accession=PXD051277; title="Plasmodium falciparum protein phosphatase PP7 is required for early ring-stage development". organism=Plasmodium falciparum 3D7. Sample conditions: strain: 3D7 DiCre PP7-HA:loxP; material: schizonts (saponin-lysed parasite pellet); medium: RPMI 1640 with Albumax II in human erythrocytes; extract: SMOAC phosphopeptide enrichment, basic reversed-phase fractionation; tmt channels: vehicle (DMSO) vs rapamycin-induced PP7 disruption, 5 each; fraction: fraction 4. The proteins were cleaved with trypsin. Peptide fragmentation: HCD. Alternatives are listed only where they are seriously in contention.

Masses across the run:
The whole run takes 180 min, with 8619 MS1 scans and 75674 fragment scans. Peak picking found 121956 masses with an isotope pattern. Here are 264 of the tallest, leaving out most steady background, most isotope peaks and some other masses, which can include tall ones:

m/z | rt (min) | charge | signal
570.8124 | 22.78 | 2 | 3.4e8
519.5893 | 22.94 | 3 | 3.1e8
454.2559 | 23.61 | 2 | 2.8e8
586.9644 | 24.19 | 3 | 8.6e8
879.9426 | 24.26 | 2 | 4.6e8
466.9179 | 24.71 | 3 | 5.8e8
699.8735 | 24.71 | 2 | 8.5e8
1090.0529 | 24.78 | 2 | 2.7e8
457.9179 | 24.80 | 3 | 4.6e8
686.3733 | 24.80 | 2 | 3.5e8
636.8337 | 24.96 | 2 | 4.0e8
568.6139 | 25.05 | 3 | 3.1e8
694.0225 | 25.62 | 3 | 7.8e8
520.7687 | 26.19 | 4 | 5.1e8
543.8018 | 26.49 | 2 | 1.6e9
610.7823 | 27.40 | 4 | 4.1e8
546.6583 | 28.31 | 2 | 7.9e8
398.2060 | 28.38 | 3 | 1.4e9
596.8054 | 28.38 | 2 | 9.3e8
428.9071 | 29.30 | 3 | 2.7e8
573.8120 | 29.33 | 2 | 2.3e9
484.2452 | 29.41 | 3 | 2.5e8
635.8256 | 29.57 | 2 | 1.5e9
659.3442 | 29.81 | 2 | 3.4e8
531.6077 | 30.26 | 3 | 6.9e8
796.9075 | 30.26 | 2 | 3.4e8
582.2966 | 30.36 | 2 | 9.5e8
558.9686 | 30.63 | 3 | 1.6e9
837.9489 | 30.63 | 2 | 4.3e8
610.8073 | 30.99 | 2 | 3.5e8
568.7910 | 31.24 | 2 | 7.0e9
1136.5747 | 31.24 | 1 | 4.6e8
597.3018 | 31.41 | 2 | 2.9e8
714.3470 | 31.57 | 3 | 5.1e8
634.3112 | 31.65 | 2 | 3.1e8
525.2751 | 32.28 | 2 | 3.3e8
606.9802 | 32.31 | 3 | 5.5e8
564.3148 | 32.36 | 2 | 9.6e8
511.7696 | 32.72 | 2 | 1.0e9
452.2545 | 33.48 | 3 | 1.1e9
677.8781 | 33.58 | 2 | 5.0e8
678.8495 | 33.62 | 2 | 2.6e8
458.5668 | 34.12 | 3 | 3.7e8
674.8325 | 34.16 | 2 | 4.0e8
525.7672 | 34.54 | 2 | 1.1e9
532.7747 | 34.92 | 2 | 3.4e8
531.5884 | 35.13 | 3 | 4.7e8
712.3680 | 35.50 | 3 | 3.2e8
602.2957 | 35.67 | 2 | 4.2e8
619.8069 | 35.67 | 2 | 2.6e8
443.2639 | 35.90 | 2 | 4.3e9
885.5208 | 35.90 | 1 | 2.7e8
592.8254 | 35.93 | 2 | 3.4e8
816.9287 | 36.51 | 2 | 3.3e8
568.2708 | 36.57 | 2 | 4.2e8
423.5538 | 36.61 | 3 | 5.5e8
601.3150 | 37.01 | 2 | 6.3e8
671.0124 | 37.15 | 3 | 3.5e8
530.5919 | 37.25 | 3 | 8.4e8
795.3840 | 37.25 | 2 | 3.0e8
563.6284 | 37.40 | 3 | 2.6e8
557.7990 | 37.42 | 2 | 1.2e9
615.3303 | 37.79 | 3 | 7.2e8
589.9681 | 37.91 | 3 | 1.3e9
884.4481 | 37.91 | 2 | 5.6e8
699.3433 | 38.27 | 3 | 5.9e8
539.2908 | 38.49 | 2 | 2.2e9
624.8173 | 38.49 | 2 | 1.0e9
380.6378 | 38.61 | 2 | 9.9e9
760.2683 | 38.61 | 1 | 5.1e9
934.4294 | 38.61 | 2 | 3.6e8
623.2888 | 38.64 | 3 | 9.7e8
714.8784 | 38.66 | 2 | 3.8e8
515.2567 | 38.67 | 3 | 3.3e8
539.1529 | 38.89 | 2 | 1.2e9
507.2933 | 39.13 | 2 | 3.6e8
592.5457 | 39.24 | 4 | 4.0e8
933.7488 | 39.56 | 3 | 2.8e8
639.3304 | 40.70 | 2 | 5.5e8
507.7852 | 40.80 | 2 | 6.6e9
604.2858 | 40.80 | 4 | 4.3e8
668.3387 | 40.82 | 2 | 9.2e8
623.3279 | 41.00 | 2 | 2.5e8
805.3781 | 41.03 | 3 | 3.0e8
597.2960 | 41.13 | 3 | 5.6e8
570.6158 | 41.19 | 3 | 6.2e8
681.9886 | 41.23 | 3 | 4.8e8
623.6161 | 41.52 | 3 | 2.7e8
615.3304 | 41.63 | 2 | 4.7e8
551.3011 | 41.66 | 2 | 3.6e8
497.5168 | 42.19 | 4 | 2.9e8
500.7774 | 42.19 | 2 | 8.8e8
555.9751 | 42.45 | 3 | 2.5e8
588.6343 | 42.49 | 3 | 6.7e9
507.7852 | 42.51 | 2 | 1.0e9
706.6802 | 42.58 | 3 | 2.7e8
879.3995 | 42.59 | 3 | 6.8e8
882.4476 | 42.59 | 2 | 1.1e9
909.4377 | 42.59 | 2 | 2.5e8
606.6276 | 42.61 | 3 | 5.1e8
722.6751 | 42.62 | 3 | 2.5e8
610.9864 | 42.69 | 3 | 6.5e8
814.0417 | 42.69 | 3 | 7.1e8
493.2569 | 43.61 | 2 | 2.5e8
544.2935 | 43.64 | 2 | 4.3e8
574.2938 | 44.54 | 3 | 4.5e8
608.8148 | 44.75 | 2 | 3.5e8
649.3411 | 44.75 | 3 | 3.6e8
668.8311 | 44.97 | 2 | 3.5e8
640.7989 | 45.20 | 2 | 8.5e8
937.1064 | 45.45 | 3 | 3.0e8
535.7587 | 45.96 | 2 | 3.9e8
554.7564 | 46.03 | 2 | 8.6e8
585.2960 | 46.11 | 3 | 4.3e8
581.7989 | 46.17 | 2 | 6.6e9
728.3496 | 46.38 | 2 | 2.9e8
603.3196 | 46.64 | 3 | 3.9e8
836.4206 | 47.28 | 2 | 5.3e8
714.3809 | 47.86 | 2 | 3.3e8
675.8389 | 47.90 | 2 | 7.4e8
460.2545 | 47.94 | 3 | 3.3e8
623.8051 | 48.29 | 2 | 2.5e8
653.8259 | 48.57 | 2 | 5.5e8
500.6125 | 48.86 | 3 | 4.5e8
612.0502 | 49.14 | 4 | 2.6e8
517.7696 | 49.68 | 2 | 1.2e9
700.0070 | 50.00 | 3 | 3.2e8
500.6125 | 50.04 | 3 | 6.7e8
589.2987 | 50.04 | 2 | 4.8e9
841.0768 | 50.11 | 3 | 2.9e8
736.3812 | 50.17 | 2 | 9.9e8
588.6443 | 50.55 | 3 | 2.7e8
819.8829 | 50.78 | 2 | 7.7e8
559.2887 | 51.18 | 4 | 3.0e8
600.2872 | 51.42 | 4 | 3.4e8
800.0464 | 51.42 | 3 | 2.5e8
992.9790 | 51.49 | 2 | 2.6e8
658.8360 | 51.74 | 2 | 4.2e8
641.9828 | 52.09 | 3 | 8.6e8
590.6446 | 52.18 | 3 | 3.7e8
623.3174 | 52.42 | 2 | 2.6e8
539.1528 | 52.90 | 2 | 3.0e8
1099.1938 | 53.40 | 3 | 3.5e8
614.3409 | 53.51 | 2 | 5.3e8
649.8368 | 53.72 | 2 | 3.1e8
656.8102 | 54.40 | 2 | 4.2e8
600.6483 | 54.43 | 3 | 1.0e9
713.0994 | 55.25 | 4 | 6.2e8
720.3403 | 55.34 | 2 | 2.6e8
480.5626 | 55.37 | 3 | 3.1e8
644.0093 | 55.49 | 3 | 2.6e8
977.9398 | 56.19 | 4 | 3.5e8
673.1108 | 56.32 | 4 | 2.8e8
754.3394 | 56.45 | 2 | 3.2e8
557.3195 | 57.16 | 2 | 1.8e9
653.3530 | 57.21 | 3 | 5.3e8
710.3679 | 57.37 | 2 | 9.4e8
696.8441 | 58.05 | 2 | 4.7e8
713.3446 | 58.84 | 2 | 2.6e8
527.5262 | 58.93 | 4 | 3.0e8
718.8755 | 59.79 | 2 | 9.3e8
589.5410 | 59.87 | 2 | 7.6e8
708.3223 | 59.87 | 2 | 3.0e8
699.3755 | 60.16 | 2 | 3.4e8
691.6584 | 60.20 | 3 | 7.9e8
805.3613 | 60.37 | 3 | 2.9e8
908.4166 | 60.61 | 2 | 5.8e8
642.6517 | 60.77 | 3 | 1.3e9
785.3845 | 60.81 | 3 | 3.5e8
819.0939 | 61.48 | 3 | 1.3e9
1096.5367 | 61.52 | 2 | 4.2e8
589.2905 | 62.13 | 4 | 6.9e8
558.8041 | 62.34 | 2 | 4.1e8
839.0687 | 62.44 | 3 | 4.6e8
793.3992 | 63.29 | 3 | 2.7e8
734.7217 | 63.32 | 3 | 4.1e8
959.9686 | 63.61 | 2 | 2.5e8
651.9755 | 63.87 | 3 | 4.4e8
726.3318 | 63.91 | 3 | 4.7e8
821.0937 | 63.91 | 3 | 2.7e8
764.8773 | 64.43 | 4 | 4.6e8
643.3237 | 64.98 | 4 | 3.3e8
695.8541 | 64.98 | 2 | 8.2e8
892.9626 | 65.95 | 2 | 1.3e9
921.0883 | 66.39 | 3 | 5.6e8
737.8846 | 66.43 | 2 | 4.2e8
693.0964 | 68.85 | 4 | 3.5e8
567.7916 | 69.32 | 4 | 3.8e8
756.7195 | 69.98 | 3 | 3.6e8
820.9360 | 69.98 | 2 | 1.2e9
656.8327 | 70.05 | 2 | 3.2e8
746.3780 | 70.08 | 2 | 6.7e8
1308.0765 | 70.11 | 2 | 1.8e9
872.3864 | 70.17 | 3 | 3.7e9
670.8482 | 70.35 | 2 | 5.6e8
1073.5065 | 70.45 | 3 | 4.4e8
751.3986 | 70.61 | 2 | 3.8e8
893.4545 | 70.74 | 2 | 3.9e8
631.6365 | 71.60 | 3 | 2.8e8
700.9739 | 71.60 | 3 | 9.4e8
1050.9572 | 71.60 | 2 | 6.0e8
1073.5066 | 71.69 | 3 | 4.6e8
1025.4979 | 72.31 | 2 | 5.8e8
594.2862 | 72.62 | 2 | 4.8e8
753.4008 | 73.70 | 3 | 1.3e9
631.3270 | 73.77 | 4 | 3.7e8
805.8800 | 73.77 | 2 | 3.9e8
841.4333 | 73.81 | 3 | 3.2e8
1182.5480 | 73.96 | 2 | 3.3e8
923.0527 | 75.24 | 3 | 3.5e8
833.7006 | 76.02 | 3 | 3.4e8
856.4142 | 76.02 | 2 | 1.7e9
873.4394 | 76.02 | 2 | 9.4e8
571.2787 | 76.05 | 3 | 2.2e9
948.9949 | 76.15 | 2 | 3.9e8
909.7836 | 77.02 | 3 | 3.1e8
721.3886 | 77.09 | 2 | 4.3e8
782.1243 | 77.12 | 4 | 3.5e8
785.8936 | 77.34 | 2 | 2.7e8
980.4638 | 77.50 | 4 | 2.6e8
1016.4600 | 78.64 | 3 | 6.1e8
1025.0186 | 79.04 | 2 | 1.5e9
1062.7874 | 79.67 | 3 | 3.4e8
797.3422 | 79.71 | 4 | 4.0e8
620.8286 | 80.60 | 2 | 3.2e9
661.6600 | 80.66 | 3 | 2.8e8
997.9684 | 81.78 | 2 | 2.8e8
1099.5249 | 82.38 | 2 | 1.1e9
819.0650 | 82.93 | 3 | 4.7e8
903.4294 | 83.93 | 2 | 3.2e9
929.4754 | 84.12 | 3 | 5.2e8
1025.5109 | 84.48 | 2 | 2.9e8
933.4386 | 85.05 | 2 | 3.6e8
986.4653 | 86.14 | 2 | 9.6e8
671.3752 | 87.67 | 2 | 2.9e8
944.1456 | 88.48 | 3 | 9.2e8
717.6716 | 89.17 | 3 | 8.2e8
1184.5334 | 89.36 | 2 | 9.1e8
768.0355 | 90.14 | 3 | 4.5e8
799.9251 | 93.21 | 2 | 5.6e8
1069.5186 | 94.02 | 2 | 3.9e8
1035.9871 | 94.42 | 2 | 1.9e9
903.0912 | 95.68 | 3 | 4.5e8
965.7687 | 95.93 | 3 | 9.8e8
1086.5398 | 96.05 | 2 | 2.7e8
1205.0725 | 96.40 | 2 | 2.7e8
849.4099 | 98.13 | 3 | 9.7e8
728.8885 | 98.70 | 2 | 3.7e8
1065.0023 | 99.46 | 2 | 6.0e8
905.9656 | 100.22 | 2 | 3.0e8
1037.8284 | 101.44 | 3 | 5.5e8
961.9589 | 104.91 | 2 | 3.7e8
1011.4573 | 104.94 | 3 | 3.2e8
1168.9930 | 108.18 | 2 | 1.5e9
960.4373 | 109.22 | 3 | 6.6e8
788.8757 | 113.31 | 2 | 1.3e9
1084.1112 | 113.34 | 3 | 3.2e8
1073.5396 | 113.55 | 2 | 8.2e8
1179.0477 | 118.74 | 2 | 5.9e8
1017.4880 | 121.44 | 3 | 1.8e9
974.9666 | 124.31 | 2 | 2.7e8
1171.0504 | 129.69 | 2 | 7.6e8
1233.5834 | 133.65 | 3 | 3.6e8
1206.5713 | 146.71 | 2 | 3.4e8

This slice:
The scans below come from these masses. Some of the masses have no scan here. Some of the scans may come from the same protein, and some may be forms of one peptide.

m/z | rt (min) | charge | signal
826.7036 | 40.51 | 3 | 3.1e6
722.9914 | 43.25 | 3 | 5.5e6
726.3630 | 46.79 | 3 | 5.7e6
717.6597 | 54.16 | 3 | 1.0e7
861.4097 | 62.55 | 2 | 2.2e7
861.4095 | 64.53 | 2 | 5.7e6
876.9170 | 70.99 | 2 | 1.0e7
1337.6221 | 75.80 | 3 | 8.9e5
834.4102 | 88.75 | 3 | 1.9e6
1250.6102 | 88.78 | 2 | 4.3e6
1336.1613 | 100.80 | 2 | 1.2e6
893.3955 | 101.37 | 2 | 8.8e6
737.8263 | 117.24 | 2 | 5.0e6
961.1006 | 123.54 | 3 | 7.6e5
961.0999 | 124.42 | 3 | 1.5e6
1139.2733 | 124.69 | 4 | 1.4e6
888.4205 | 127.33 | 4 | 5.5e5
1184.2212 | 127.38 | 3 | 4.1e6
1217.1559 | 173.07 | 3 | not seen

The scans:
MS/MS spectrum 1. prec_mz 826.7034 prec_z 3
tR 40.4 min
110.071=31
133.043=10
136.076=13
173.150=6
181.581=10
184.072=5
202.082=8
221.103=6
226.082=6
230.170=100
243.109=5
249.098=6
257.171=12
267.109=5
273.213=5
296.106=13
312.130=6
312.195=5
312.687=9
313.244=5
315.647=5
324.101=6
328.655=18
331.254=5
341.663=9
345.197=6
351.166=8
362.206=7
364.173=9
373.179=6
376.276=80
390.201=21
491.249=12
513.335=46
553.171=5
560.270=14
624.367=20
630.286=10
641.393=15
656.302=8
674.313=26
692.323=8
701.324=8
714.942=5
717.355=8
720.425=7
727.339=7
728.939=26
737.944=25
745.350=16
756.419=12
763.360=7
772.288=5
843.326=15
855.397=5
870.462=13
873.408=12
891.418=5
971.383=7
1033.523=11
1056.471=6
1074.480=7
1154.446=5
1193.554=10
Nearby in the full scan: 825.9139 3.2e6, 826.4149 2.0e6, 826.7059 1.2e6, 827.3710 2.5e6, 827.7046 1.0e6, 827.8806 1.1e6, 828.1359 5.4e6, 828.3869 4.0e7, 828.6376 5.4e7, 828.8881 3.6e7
Rank 1: (+229.16)-C(+57.02)TS(+79.97)NAQNSIC(+57.02)YNDQHK(+229.16) (98%)
Explained peaks:
mz,ion
110.071,imm H
133.043,imm C(cam)
136.076,imm Y
184.072,NS-H2O internal
202.082,NS internal
230.170,cleaved tag
243.109,QN internal
257.171,y2++
296.106,C(+57.02)Y-CO internal
312.687,y3-NH3++
324.101,C(+57.02)Y internal
362.206,a1
376.276,y1
390.201,b1
491.249,b2
513.335,y2
553.171,C(+57.02)YND internal
560.270,b3-H3PO4
624.367,y3-NH3
641.393,y3
674.313,b4-H3PO4
745.350,b5-H3PO4
756.419,y4
772.288,b4
843.326,b5
870.462,y5
873.408,b6-H3PO4
971.383,b6
1033.523,y6
1074.480,b8-H3PO4
1154.446,b8-H2O
1193.554,y7

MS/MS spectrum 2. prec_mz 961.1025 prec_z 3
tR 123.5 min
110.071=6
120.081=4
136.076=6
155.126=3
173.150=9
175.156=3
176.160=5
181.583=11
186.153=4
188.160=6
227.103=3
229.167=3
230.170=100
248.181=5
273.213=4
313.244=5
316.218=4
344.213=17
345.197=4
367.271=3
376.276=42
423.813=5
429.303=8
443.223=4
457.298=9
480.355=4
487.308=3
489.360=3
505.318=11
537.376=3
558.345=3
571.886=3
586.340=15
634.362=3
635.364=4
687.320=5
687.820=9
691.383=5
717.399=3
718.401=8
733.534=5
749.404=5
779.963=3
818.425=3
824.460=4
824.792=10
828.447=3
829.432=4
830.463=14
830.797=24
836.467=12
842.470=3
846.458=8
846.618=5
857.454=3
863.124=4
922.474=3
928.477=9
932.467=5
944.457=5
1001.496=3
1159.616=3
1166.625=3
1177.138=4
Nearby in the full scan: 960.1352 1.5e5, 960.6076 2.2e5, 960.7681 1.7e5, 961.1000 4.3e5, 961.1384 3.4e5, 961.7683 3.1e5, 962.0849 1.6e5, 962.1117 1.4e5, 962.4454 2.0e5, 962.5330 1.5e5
Rank 1: (+229.16)-NIEYS(+79.97)NS(+79.97)S(+79.97)YNS(+79.97)NIIK(+229.16)K(+229.16) (35%) or (+229.16)-NIEYS(+79.97)NSS(+79.97)Y(+79.97)NS(+79.97)NIIK(+229.16)K(+229.16) (30%) or (+229.16)-NIEYS(+79.97)NS(+79.97)SY(+79.97)NS(+79.97)NIIK(+229.16)K(+229.16) (20%) or (+229.16)-NIEYSNS(+79.97)S(+79.97)Y(+79.97)NS(+79.97)NIIK(+229.16)K(+229.16) (5%)
Explained peaks (best match):
mz,ion
136.076,imm Y
230.170,cleaved tag
316.218,a1
344.213,b1
367.271,y2++
376.276,y1
423.813,y3++
429.303,a2
457.298,b2
480.355,y4++
537.376,y5++
558.345,a3
571.886,y6-H3PO4++
586.340,b3
733.534,y2
749.404,b4
818.425,b5-H3PO4
846.618,y3
932.467,b6-H3PO4

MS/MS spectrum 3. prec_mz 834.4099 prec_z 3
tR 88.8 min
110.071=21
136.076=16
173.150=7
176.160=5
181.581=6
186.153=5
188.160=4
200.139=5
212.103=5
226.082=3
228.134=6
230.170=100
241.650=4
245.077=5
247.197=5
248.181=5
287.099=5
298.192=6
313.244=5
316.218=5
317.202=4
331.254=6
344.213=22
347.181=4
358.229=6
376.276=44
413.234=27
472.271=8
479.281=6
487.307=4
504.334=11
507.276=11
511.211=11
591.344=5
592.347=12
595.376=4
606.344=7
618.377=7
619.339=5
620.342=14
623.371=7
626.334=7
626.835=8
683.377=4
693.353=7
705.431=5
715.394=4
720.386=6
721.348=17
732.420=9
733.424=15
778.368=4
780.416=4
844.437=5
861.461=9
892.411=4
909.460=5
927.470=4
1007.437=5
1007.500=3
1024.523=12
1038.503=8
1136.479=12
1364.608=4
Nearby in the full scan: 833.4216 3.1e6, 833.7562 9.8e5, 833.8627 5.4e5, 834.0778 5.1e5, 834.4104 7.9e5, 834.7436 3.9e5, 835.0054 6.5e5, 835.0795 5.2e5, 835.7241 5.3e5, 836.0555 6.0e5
Rank 1: (+229.16)-NS(+79.97)PIGNDEINIYENNQK(+229.16) isolated at M+1 (98%)
Explained peaks:
mz,ion
136.076,imm Y
200.139,IN-CO internal
228.134,IN internal
230.170,cleaved tag
245.077,DE internal
287.099,GND internal
316.218,a1
344.213,b1
376.276,y1
413.234,b2-H3PO4
487.307,y2-NH3
504.334,y2
511.211,b2
618.377,y3
623.371,b4-H3PO4
626.334,y8++
626.835,y8++ iso1
693.353,a4
715.394,y4-NH3
721.348,b4
732.420,y4
733.424,y4 iso1
778.368,b5
844.437,y5-NH3
861.461,y5
892.411,b6
909.460,b7-H3PO4
1007.437,b7
1007.500,y6-NH3
1024.523,y6
1038.503,b8-H3PO4
1136.479,b8

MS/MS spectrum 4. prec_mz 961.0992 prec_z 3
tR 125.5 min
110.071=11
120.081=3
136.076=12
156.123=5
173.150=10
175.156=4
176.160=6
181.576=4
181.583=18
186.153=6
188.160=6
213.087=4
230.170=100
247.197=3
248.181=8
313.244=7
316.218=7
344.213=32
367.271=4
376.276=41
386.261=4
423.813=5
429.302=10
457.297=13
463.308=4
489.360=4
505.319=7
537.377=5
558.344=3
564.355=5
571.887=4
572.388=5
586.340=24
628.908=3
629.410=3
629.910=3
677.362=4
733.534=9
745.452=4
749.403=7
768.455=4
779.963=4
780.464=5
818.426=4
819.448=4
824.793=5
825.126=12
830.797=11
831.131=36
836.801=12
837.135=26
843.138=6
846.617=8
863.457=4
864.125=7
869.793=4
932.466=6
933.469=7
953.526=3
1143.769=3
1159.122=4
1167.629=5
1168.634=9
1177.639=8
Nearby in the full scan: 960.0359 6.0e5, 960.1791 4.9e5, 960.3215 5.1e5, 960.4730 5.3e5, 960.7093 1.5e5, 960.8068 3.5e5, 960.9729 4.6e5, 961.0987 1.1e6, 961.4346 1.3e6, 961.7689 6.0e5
Rank 1: (+229.16)-NIEYS(+79.97)NS(+79.97)S(+79.97)YNS(+79.97)NIIK(+229.16)K(+229.16) (45%) or (+229.16)-NIEYS(+79.97)NSS(+79.97)Y(+79.97)NS(+79.97)NIIK(+229.16)K(+229.16) (25%) or (+229.16)-NIEYS(+79.97)NS(+79.97)SY(+79.97)NS(+79.97)NIIK(+229.16)K(+229.16) (20%) or (+229.16)-NIEYSNS(+79.97)S(+79.97)Y(+79.97)NS(+79.97)NIIK(+229.16)K(+229.16) (5%)
Explained peaks (best match):
mz,ion
136.076,imm Y
230.170,cleaved tag
316.218,a1
344.213,b1
367.271,y2++
376.276,y1
423.813,y3++
429.302,a2
457.297,b2
537.377,y5++
558.344,a3
571.887,y6-H3PO4++
572.388,y6-H3PO4++ iso1
586.340,b3
628.908,y7-H3PO4++
629.410,y7-H3PO4++ iso1
629.910,y7-H3PO4++ iso2
733.534,y2
749.403,b4
818.426,b5-H3PO4
846.617,y3
932.466,b6-H3PO4
933.469,b6-H3PO4 iso1

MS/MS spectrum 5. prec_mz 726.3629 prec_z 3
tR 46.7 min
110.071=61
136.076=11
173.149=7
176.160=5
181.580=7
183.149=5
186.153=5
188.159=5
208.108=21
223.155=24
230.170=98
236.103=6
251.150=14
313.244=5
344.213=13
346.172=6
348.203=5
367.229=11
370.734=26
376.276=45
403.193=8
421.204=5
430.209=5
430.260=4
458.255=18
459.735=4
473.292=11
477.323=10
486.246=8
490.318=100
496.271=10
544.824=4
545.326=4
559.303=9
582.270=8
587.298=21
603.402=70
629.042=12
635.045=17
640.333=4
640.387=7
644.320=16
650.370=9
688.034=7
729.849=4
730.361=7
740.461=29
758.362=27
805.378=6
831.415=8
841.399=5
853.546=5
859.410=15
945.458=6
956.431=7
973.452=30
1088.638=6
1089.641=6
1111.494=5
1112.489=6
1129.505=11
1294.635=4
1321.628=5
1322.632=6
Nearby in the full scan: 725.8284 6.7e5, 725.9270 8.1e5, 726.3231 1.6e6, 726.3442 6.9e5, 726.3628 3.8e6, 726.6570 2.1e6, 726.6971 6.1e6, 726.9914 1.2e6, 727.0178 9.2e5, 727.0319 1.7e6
Rank 1: (+229.16)-NNEGNTNSS(+79.97)PIHINK(+229.16) (90%) or (+229.16)-NNEGNTNS(+79.97)SPIHINK(+229.16) (10%)
Explained peaks (best match):
mz,ion
110.071,imm H
223.155,IH-CO internal
230.170,cleaved tag
251.150,IH internal
344.213,b1
348.203,PIH internal
370.734,y4++
376.276,y1
430.260,a2
458.255,b2
473.292,y2-NH3
490.318,y2
559.303,y7++
587.298,b3
603.402,y3
644.320,b4
740.461,y4
758.362,b5
831.415,a6
841.399,b6-H2O
853.546,y5
859.410,b6
945.458,a7
956.431,b7-NH3
973.452,b7
1129.505,b9-H3PO4

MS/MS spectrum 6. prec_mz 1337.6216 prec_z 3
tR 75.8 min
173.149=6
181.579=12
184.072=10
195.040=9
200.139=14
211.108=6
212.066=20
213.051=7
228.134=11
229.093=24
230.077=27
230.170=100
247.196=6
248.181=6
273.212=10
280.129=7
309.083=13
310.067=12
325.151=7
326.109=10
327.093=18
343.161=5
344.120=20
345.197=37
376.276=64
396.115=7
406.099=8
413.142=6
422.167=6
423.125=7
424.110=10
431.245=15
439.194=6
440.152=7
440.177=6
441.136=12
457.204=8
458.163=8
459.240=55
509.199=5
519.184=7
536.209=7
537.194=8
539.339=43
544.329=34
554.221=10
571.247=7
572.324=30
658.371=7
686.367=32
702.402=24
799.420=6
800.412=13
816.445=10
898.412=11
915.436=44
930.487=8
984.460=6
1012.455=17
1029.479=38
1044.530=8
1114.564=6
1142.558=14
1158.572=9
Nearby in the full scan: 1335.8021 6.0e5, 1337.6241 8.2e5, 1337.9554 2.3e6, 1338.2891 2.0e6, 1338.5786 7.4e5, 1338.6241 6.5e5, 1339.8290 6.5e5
Rank 1: (+229.16)-DNINNDNINNDNINNDNINNDNINNNNYYK(+229.16) (99%)
Explained peaks:
mz,ion
200.139,NI-CO internal
228.134,NI internal
229.093,NN internal
230.077,ND internal
230.170,cleaved tag
343.161,DNI internal
344.120,NND internal
345.197,b1
376.276,y1
431.245,a2
457.204,INND internal
458.163,NNDN internal
459.240,b2
539.339,y2
544.329,a3
572.324,b3
658.371,a4
686.367,b4
702.402,y3
799.420,y4-NH3
800.412,b5
816.445,y4
898.412,b6-NH3
915.436,b6
930.487,y5
1012.455,b7-NH3
1029.479,b7
1044.530,y6
1114.564,a8
1142.558,b8
1158.572,y7

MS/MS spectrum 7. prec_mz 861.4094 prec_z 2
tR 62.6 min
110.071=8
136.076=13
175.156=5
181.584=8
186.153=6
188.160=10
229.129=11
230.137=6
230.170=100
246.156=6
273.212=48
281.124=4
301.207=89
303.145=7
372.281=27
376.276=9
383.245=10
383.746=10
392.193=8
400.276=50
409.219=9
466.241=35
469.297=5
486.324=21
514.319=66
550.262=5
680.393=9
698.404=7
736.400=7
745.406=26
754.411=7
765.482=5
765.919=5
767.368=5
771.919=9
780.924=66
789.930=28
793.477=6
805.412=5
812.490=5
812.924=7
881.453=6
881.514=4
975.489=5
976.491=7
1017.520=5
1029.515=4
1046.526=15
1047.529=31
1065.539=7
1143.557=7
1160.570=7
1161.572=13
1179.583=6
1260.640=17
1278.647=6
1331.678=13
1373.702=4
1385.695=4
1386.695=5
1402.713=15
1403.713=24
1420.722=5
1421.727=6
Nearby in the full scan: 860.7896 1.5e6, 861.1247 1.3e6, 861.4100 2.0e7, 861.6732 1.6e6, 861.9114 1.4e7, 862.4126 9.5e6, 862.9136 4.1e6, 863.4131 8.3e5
Rank 1: (+229.16)-AVNPSIS(+79.97)STM(+15.99)YRA (50%) or (+229.16)-AVNPSISS(+79.97)TM(+15.99)YRA (35%) or (+229.16)-AVNPS(+79.97)ISSTM(+15.99)YRA (5%) or (+229.16)-AVNPSISST(+79.97)M(+15.99)YRA (5%)
Explained peaks (best match):
mz,ion
136.076,imm Y
229.129,y2-NH3
230.170,cleaved tag
246.156,y2
273.212,a1
301.207,b1
372.281,a2
392.193,y3-NH3
400.276,b2
409.219,y3
486.324,a3
514.319,b3
680.393,b5-H2O
698.404,b5
793.477,b6-H2O

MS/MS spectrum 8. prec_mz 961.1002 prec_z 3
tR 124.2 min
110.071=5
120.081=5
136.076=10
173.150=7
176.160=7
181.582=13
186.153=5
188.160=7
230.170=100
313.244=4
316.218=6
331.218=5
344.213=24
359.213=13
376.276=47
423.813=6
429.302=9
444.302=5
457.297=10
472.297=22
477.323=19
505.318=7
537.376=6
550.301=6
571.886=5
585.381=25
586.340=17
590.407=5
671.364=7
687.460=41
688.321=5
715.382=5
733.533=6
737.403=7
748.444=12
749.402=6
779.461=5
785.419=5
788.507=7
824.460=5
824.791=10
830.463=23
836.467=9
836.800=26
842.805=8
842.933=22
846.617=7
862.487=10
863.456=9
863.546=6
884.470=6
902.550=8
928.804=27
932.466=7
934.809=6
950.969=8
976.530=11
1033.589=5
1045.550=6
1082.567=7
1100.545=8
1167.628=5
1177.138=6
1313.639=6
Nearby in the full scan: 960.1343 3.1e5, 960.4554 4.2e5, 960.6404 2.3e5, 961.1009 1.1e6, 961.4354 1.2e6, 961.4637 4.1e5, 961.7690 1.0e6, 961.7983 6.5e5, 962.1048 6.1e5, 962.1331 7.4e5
Rank 1: (+229.16)-NIEYS(+79.97)NS(+79.97)SY(+79.97)NS(+79.97)NIIK(+229.16)K(+229.16) (40%) or (+229.16)-NIEYS(+79.97)NS(+79.97)S(+79.97)YNS(+79.97)NIIK(+229.16)K(+229.16) (30%) or (+229.16)-NIEYS(+79.97)NSS(+79.97)Y(+79.97)NS(+79.97)NIIK(+229.16)K(+229.16) (15%) or (+229.16)-NIEYS(+79.97)NS(+79.97)S(+79.97)Y(+79.97)NSNIIK(+229.16)K(+229.16) (10%)
Explained peaks (best match):
mz,ion
136.076,imm Y
230.170,cleaved tag
316.218,a1
344.213,b1
376.276,y1
423.813,y3++
429.302,a2
457.297,b2
537.376,y5++
571.886,y6-H3PO4++
586.340,b3
733.533,y2
749.402,b4
842.933,y9++
846.617,y3
932.466,b6-H3PO4

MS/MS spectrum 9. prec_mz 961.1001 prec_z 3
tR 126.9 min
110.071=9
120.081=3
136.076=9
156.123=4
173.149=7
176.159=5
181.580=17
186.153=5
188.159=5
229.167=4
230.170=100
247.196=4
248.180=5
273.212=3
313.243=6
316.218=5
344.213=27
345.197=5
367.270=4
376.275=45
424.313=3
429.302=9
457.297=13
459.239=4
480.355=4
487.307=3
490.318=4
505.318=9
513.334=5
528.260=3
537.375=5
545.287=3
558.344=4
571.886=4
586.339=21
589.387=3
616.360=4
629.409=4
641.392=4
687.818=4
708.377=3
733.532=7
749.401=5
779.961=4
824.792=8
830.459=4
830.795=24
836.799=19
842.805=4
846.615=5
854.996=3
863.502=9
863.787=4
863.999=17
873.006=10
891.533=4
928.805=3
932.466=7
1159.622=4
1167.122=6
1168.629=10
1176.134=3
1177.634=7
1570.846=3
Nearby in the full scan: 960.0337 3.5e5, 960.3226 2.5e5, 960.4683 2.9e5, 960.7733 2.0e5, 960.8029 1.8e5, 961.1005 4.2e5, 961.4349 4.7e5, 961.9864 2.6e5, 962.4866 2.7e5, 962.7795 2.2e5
Rank 1: (+229.16)-NIEYS(+79.97)NS(+79.97)S(+79.97)YNS(+79.97)NIIK(+229.16)K(+229.16) (35%) or (+229.16)-NIEYS(+79.97)NSS(+79.97)Y(+79.97)NS(+79.97)NIIK(+229.16)K(+229.16) (30%) or (+229.16)-NIEYS(+79.97)NS(+79.97)SY(+79.97)NS(+79.97)NIIK(+229.16)K(+229.16) (20%) or (+229.16)-NIEYSNS(+79.97)S(+79.97)Y(+79.97)NS(+79.97)NIIK(+229.16)K(+229.16) (10%)
Explained peaks (best match):
mz,ion
136.076,imm Y
230.170,cleaved tag
316.218,a1
344.213,b1
367.270,y2++
376.275,y1
429.302,a2
457.297,b2
480.355,y4++
537.375,y5++
558.344,a3
571.886,y6-H3PO4++
586.339,b3
733.532,y2
749.401,b4
846.615,y3
932.466,b6-H3PO4

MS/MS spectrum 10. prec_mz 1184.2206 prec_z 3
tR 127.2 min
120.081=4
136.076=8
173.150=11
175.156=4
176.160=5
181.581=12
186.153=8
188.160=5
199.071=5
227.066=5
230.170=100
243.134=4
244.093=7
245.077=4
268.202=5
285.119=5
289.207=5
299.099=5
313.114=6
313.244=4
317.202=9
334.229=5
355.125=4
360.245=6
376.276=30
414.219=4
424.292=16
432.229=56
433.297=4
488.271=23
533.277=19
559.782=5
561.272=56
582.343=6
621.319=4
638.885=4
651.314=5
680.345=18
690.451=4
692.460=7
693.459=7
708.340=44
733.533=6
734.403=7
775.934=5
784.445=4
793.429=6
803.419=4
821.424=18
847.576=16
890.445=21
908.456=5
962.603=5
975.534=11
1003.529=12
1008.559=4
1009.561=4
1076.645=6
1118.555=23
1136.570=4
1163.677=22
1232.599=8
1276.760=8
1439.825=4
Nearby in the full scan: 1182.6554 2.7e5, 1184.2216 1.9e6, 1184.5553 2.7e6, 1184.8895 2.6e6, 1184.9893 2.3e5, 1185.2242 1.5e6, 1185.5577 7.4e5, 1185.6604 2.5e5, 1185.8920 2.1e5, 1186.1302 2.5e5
Rank 1: (+229.16)-SDEFLS(+79.97)LDNS(+79.97)EIEDQYISNDNK(+229.16)K(+229.16) (98%)
Explained peaks:
mz,ion
120.081,imm F
136.076,imm Y
227.066,DE-H2O internal
230.170,cleaved tag
243.134,EI internal
244.093,DQ internal
245.077,DE internal
289.207,a1
317.202,b1
376.276,y1
414.219,b2-H2O
424.292,y3++
432.229,b2
533.277,a3
561.272,b3
582.343,y6++
638.885,y7++
680.345,a4
708.340,b4
733.533,y2
775.934,y9-NH3++
784.445,y9++
793.429,a5
803.419,b5-H2O
821.424,b5
847.576,y3
890.445,b6-H3PO4
962.603,y4
1003.529,b7-H3PO4
1076.645,y5
1118.555,b8-H3PO4
1163.677,y6
1232.599,b9-H3PO4
1276.760,y7
1439.825,y8

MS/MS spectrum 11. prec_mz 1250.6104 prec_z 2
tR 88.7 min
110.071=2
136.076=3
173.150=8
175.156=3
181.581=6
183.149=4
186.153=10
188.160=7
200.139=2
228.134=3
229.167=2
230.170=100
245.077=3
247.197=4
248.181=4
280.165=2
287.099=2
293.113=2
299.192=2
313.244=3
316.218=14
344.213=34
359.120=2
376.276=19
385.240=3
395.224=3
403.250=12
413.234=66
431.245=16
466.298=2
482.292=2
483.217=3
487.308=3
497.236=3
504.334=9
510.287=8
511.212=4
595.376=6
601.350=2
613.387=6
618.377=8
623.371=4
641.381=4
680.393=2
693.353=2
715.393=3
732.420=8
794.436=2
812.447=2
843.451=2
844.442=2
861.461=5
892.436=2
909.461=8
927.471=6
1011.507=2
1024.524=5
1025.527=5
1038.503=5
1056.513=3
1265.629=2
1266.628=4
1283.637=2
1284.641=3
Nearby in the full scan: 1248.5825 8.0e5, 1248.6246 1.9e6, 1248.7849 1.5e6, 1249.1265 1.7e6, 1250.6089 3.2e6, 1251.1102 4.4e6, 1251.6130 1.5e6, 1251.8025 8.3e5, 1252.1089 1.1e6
Rank 1: (+229.16)-NS(+79.97)PIGNDEINIYENNQK(+229.16) (95%)
Explained peaks:
mz,ion
136.076,imm Y
200.139,IN-CO internal
228.134,IN internal
230.170,cleaved tag
245.077,DE internal
287.099,GND internal
293.113,YE internal
316.218,a1
344.213,b1
359.120,NDE internal
376.276,y1
413.234,b2-H3PO4
483.217,a2
487.308,y2-NH3
497.236,PIGND internal
504.334,y2
510.287,b3-H3PO4
511.212,b2
601.350,y3-NH3
618.377,y3
623.371,b4-H3PO4
680.393,b5-H3PO4
715.393,y4-NH3
732.420,y4
794.436,b6-H3PO4
843.451,y5-H2O
844.442,y5-NH3
861.461,y5
909.461,b7-H3PO4
1024.524,y6
1025.527,y6 iso1
1038.503,b8-H3PO4
1265.629,b10-H3PO4

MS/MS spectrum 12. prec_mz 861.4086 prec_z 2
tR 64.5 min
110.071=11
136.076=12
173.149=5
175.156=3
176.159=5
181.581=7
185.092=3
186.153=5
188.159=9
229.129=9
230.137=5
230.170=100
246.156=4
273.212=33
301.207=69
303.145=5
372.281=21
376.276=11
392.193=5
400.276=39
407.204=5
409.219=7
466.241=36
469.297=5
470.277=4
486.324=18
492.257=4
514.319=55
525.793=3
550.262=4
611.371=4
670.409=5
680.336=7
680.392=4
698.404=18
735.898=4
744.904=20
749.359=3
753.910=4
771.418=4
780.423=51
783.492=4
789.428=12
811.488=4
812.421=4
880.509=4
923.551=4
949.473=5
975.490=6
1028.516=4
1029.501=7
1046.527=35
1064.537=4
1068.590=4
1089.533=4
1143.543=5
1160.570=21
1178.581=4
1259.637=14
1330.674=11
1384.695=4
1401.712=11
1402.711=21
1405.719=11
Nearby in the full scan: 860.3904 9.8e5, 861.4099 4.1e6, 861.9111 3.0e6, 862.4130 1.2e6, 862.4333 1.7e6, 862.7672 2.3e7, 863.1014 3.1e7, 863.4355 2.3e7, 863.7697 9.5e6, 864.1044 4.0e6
Rank 1: (+229.16)-AVNPSIS(+79.97)STM(+15.99)YRA (60%) or (+229.16)-AVNPSISS(+79.97)TM(+15.99)YRA (30%) or (+229.16)-AVNPSISST(+79.97)M(+15.99)YRA (10%)
Explained peaks (best match):
mz,ion
136.076,imm Y
229.129,y2-NH3
230.170,cleaved tag
246.156,y2
273.212,a1
301.207,b1
372.281,a2
392.193,y3-NH3
400.276,b2
409.219,y3
486.324,a3
492.257,y4-CH4SO
514.319,b3
611.371,b4
670.409,a5
680.336,y6-CH4SO
680.392,b5-H2O
698.404,b5
783.492,a6
811.488,b6
812.421,p-H3PO4++
880.509,b7-H3PO4
1068.590,b9-H3PO4

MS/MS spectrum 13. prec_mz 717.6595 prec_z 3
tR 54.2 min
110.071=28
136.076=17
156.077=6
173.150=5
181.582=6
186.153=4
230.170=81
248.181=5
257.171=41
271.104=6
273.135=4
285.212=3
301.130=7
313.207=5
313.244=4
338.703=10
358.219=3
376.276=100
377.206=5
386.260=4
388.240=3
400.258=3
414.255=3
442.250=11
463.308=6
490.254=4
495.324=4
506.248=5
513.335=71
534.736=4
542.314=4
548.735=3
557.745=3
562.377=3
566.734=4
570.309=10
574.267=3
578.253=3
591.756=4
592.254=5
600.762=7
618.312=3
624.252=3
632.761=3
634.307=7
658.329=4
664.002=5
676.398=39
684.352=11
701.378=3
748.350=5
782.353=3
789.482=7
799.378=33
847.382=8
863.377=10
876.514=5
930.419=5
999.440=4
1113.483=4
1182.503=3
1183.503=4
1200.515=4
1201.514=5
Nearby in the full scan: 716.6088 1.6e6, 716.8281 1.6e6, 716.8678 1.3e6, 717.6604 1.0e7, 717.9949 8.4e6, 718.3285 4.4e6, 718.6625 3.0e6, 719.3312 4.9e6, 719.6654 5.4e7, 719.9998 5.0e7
Rank 1: (+229.16)-M(+15.99)EQNDMS(+79.97)NSLYHK(+229.16) (95%)
Explained peaks:
mz,ion
110.071,imm H
136.076,imm Y
230.170,cleaved tag
257.171,y2++
273.135,YH-CO internal
301.130,YH internal
338.703,y3++
376.276,y1
377.206,b1
442.250,b2-CH4SO
495.324,y2-H2O
506.248,b2
513.335,y2
570.309,b3-CH4SO
634.307,b3
676.398,y3
684.352,b4-CH4SO
748.350,b4
789.482,y4
799.378,b5-CH4SO
863.377,b5
876.514,y5
930.419,b6-CH4SO

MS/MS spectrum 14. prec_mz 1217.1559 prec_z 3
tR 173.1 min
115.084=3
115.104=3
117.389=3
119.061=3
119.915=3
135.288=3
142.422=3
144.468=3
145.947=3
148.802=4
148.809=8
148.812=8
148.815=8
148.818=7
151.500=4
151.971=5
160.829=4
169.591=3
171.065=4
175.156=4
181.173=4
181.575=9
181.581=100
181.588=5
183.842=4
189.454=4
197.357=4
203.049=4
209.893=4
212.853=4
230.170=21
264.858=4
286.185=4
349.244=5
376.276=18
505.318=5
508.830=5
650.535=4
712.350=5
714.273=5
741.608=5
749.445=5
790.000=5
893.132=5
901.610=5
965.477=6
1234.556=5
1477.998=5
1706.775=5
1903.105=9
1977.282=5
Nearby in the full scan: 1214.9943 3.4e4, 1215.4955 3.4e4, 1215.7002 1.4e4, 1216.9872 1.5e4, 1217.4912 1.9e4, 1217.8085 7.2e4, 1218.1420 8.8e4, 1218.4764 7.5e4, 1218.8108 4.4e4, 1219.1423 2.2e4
Rank 1: no peptide assigned

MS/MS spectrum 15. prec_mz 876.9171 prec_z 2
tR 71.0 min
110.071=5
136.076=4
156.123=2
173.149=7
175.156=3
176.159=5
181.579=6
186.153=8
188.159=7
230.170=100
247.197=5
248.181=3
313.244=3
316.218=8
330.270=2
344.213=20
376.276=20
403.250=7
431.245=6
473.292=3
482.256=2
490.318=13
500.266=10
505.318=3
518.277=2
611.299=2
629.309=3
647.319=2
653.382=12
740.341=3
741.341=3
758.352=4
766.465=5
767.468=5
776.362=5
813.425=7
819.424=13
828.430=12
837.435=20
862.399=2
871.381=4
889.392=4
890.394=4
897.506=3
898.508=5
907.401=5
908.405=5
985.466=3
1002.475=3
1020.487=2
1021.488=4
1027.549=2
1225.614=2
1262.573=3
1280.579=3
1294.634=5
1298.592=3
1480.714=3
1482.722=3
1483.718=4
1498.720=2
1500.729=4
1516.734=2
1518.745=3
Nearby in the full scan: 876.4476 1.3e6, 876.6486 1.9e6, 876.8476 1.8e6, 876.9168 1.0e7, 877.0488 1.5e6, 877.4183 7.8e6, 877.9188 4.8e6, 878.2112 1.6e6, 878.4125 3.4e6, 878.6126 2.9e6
Rank 1: (+229.16)-NSS(+79.97)EEMLYNK(+229.16) (90%) or (+229.16)-NSSEEMLY(+79.97)NK(+229.16) (10%)
Explained peaks (best match):
mz,ion
136.076,imm Y
230.170,cleaved tag
316.218,a1
344.213,b1
376.276,y1
403.250,a2
431.245,b2
473.292,y2-NH3
490.318,y2
500.266,b3-H3PO4
629.309,b4-H3PO4
653.382,y3
758.352,b5-H3PO4
766.465,y4
889.392,b6-H3PO4
890.394,b6-H3PO4 iso1
897.506,y5
1002.475,b7-H3PO4

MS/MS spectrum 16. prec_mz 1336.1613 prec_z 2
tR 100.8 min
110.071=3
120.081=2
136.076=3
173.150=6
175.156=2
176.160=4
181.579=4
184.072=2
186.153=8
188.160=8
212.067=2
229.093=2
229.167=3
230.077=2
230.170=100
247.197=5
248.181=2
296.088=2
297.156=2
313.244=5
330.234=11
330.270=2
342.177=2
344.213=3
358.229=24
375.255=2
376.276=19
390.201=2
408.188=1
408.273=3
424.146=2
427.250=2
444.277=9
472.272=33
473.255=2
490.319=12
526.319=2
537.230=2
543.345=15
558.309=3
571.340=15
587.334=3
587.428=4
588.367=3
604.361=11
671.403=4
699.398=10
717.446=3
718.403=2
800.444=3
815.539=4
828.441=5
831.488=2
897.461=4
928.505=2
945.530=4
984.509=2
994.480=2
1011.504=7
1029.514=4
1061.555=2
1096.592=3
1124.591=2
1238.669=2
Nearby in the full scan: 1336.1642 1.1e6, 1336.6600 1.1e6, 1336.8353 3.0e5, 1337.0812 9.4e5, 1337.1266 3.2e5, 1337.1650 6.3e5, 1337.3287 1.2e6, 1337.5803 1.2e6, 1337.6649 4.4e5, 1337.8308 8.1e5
Rank 1: (+229.16)-QNVQES(+79.97)NILFEDNNLNNK(+229.16) (99%)
Explained peaks:
mz,ion
120.081,imm F
229.093,NN internal
230.077,DN internal
230.170,cleaved tag
330.234,a1
342.177,NVQ internal
358.229,b1
376.276,y1
390.201,LFE internal
444.277,a2
472.272,b2
490.319,y2
543.345,a3
571.340,b3
587.334,y3-NH3
604.361,y3
671.403,a4
699.398,b4
717.446,y4
800.444,a5
828.441,b5
831.488,y5
897.461,b6-H3PO4
928.505,y6-NH3
945.530,y6
1011.504,b7-H3PO4
1124.591,b8-H3PO4

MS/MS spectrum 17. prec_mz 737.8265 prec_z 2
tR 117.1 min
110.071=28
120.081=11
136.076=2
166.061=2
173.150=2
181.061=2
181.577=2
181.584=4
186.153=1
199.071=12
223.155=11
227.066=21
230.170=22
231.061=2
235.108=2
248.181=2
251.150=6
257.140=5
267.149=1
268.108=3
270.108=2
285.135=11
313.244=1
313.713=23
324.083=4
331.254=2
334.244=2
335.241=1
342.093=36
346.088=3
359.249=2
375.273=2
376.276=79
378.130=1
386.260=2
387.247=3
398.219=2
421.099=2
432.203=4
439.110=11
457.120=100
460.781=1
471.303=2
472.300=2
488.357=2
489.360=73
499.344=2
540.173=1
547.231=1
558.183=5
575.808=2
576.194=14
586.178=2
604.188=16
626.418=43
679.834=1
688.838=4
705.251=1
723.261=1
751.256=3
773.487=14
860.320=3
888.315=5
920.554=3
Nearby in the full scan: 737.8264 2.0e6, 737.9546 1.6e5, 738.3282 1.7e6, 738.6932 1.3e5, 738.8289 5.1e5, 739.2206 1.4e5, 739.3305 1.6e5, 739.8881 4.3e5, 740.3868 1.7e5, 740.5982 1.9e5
Rank 1: (+42.01)-S(+79.97)DDDFFHIK(+229.16) (99%)
Explained peaks:
mz,ion
110.071,imm H
120.081,imm F
223.155,HI-CO internal
227.066,b2-H3PO4
230.170,cleaved tag
231.061,DD internal
251.150,HI internal
257.140,FH-CO internal
285.135,FH internal
342.093,b3-H3PO4
346.088,DDD internal
359.249,y1-NH3
376.276,y1
378.130,DDF internal
387.247,y4++
398.219,FHI internal
432.203,FFH internal
457.120,b4-H3PO4
460.781,y5++
489.360,y2
547.231,DFFH internal
575.808,y7++
604.188,b5-H3PO4
626.418,y3
688.838,p-H3PO4++
751.256,b6-H3PO4
773.487,y4
888.315,b7-H3PO4
920.554,y5

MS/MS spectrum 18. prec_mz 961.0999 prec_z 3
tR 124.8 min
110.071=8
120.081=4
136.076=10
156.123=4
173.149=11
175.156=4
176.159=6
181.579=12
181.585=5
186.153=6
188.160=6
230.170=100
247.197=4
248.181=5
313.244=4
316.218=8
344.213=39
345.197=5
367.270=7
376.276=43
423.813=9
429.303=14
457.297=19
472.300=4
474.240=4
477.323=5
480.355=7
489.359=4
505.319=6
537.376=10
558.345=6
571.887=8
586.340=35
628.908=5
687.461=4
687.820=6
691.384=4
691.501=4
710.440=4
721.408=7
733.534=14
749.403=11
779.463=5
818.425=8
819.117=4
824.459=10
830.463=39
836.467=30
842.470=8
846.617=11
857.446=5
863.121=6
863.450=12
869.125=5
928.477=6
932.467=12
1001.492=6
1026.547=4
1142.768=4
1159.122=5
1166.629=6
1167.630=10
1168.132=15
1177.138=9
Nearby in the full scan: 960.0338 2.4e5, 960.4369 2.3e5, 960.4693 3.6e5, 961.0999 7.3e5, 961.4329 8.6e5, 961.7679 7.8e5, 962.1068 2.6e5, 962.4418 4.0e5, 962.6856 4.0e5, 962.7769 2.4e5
Rank 1: (+229.16)-NIEYS(+79.97)NS(+79.97)S(+79.97)YNS(+79.97)NIIK(+229.16)K(+229.16) (90%)
Explained peaks:
mz,ion
136.076,imm Y
230.170,cleaved tag
316.218,a1
344.213,b1
367.270,y2++
376.276,y1
423.813,y3++
429.303,a2
457.297,b2
480.355,y4++
537.376,y5++
558.345,a3
571.887,y6-H3PO4++
586.340,b3
628.908,y7-H3PO4++
710.440,y8-H3PO4++
721.408,a4
733.534,y2
749.403,b4
818.425,b5-H3PO4
846.617,y3
932.467,b6-H3PO4
1142.768,y6-H3PO4

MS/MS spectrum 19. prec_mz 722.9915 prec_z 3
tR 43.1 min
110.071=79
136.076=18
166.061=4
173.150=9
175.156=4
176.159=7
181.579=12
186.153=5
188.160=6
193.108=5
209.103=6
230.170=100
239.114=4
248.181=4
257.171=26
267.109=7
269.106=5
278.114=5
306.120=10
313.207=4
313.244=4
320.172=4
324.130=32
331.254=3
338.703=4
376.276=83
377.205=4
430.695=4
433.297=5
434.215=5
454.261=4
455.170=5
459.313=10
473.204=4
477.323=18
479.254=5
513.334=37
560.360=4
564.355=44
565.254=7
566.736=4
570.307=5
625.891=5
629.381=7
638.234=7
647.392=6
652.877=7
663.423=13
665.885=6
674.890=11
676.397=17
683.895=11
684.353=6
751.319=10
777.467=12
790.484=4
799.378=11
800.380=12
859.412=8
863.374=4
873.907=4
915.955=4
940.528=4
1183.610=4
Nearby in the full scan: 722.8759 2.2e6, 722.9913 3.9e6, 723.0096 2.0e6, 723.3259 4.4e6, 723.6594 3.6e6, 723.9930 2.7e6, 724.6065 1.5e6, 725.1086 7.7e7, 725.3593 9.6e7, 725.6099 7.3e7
Relative to scan 13, the neutral mass is about 16.00 Da heavier. Shared peaks include that scan's b1, b5, y1, y2, y2++, y3 and y3++.
Rank 1: (+229.16)-M(+15.99)EQNDM(+15.99)SNS(+79.97)LYHK(+229.16) (55%) or (+229.16)-M(+15.99)EQNDM(+15.99)S(+79.97)NSLYHK(+229.16) (35%)
Explained peaks (best match):
mz,ion
110.071,imm H
136.076,imm Y
230.170,cleaved tag
257.171,y2++
338.703,y3++
376.276,y1
377.205,b1
513.334,y2
570.307,b3-CH4SO
676.397,y3
684.353,b4-CH4SO
799.378,b5-CH4SO
863.374,b5

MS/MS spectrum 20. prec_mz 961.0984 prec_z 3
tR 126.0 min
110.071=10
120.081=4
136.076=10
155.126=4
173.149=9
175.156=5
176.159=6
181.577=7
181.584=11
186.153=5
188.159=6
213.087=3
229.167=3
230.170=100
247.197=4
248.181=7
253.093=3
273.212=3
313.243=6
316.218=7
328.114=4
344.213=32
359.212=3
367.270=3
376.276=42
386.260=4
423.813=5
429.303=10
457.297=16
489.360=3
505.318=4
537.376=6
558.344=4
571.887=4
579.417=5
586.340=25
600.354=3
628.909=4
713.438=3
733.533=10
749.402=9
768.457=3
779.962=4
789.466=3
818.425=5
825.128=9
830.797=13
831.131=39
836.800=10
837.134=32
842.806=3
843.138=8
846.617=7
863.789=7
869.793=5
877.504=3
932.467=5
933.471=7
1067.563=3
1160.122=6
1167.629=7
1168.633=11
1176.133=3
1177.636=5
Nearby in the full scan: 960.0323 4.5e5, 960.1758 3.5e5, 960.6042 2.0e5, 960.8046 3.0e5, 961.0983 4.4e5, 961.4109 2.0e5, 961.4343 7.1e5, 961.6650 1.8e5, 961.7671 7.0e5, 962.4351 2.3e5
Rank 1: (+229.16)-NIEYS(+79.97)NS(+79.97)S(+79.97)YNS(+79.97)NIIK(+229.16)K(+229.16) (45%) or (+229.16)-NIEYS(+79.97)NSS(+79.97)Y(+79.97)NS(+79.97)NIIK(+229.16)K(+229.16) (25%) or (+229.16)-NIEYS(+79.97)NS(+79.97)SY(+79.97)NS(+79.97)NIIK(+229.16)K(+229.16) (20%) or (+229.16)-NIEYSNS(+79.97)S(+79.97)Y(+79.97)NS(+79.97)NIIK(+229.16)K(+229.16) (5%)
Explained peaks (best match):
mz,ion
136.076,imm Y
230.170,cleaved tag
316.218,a1
344.213,b1
367.270,y2++
376.276,y1
423.813,y3++
429.303,a2
457.297,b2
537.376,y5++
558.344,a3
571.887,y6-H3PO4++
586.340,b3
628.909,y7-H3PO4++
733.533,y2
749.402,b4
818.425,b5-H3PO4
846.617,y3
932.467,b6-H3PO4

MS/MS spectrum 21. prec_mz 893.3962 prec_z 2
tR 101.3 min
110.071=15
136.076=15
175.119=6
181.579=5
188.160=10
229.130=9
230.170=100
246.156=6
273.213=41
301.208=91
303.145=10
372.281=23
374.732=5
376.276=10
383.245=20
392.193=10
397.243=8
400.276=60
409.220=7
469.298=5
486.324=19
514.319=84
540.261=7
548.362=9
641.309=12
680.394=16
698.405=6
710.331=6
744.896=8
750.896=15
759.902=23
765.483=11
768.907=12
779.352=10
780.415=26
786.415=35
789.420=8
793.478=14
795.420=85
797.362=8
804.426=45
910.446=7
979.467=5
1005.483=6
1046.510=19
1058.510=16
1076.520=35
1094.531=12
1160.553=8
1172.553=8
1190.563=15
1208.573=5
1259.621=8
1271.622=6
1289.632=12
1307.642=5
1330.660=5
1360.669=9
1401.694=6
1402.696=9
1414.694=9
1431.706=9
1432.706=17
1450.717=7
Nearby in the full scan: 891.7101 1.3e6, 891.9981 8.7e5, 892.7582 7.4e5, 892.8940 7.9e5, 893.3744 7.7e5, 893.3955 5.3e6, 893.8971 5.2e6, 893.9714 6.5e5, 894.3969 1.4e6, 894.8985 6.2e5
Rank 1: (+229.16)-AVNPS(+79.97)ISS(+79.97)TMYRA (75%) or (+229.16)-AVNPS(+79.97)IS(+79.97)STMYRA (15%)
Explained peaks (best match):
mz,ion
136.076,imm Y
229.130,y2-NH3
230.170,cleaved tag
246.156,y2
273.213,a1
301.208,b1
372.281,a2
392.193,y3-NH3
400.276,b2
409.220,y3
486.324,a3
514.319,b3
540.261,y4
641.309,y5
680.394,b5-H3PO4
710.331,y6-H3PO4
793.478,b6-H3PO4
797.362,y7-H3PO4
910.446,y8-H3PO4

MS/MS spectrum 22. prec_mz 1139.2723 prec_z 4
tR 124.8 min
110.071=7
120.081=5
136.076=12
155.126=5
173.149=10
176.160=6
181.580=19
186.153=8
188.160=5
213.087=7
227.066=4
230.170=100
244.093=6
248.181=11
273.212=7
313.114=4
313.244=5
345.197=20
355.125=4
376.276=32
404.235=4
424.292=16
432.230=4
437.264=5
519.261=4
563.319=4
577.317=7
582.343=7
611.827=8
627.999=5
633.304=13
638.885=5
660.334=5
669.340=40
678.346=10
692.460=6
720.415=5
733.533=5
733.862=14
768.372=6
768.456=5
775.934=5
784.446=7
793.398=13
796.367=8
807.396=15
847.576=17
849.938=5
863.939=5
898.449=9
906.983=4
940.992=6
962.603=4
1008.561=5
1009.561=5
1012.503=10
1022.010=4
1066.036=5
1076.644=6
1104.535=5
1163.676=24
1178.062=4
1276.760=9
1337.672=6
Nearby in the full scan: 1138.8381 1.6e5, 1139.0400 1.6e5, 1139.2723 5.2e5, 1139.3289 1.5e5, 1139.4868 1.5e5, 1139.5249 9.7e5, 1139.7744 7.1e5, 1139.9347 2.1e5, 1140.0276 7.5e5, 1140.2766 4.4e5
Compared with scan 10, the neutral mass is about 1003.42 Da heavier. Shared peaks include scan 10's y3++, y4, y5, y6, y6++, y7, y7++ and y9++.
Rank 1: (+229.16)-DSSNYK(+229.16)S(+79.97)DEFLS(+79.97)LDNS(+79.97)EIEDQYISNDNK(+229.16)K(+229.16) (95%)
Explained peaks:
mz,ion
120.081,imm F
136.076,imm Y
230.170,cleaved tag
244.093,DQ internal
345.197,b1
376.276,y1
404.235,a2
424.292,y3++
432.230,b2
519.261,b3
577.317,b6++
582.343,y6++
611.827,b7-H3PO4++
633.304,b4
638.885,y7++
669.340,b8-H3PO4++
720.415,y8++
733.533,y2
733.862,b9-H3PO4++
768.372,a5
775.934,y9-NH3++
784.446,y9++
796.367,b5
807.396,b10-H3PO4++
847.576,y3
863.939,b11-H3PO4++
962.603,y4
1076.644,y5
1163.676,y6
1276.760,y7
1337.672,b8-H3PO4

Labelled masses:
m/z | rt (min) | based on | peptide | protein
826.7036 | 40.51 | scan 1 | (+229.16)-C(+57.02)TS(+79.97)NAQNSIC(+57.02)YNDQHK(+229.16) | Uncharacterized protein (Q8IL70)
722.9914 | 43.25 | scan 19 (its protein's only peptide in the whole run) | (+229.16)-M(+15.99)EQNDM(+15.99)SNS(+79.97)LYHK(+229.16) (site uncertain) | Ubiquitin carboxyl-terminal hydrolase 2, putative (Q8I3U1) (rests on one peptide)
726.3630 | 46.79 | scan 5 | (+229.16)-NNEGNTNSS(+79.97)PIHINK(+229.16) (site uncertain) | Uncharacterized protein (Q8IL70)
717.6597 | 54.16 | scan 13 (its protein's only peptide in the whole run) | (+229.16)-M(+15.99)EQNDMS(+79.97)NSLYHK(+229.16) | Ubiquitin carboxyl-terminal hydrolase 2, putative (Q8I3U1) (rests on one peptide)
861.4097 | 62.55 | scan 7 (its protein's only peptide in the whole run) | (+229.16)-AVNPSIS(+79.97)STM(+15.99)YRA (site uncertain) | Early transcribed membrane protein 2 (O96128) (rests on one peptide)
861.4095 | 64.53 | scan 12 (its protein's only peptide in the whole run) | (+229.16)-AVNPSIS(+79.97)STM(+15.99)YRA (site uncertain) | Early transcribed membrane protein 2 (O96128) (rests on one peptide)
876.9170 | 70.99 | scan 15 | (+229.16)-NSS(+79.97)EEMLYNK(+229.16) (site uncertain) | Uncharacterized protein (Q8IL70)
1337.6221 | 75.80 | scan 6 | (+229.16)-DNINNDNINNDNINNDNINNDNINNNNYYK(+229.16) | Uncharacterized protein (Q8IL70)
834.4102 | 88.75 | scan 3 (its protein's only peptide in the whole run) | (+229.16)-NS(+79.97)PIGNDEINIYENNQK(+229.16) isolated at M+1 | DNA 3'-5' helicase (Q8I3W6) (rests on one peptide)
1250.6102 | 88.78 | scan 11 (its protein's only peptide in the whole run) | (+229.16)-NS(+79.97)PIGNDEINIYENNQK(+229.16) | DNA 3'-5' helicase (Q8I3W6) (rests on one peptide)
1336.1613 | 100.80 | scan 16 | (+229.16)-QNVQES(+79.97)NILFEDNNLNNK(+229.16) | Uncharacterized protein (Q8IL70)
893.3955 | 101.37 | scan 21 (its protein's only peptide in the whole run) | (+229.16)-AVNPS(+79.97)ISS(+79.97)TMYRA (site uncertain) | Early transcribed membrane protein 2 (O96128) (rests on one peptide)
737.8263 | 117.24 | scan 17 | (+42.01)-S(+79.97)DDDFFHIK(+229.16) | Uncharacterized protein (Q8IL70)
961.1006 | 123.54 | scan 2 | (+229.16)-NIEYS(+79.97)NS(+79.97)S(+79.97)YNS(+79.97)NIIK(+229.16)K(+229.16) (site uncertain) | Uncharacterized protein (Q8IL70)
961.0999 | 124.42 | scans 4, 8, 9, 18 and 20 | (+229.16)-NIEYS(+79.97)NS(+79.97)S(+79.97)YNS(+79.97)NIIK(+229.16)K(+229.16) | Uncharacterized protein (Q8IL70)
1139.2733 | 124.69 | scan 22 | (+229.16)-DSSNYK(+229.16)S(+79.97)DEFLS(+79.97)LDNS(+79.97)EIEDQYISNDNK(+229.16)K(+229.16) | Uncharacterized protein (Q8IL70)
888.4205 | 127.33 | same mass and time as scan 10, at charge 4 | (+229.16)-SDEFLS(+79.97)LDNS(+79.97)EIEDQYISNDNK(+229.16)K(+229.16) | Uncharacterized protein (Q8IL70)
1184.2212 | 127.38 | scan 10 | (+229.16)-SDEFLS(+79.97)LDNS(+79.97)EIEDQYISNDNK(+229.16)K(+229.16) | Uncharacterized protein (Q8IL70)
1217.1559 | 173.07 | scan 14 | unlabelled | -

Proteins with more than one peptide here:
- Scans 1, 2, 4, 5, 6, 8, 9, 10, 15, 16, 17, 18, 20 and 22: 9 peptides of Uncharacterized protein (PF3D7_1440000, Q8IL70). These scans cover residues 2-10, 42-70, 118-147, 180-189, 415-429, 826-841, 1611-1626 and 1905-1922 of its 2204 residues.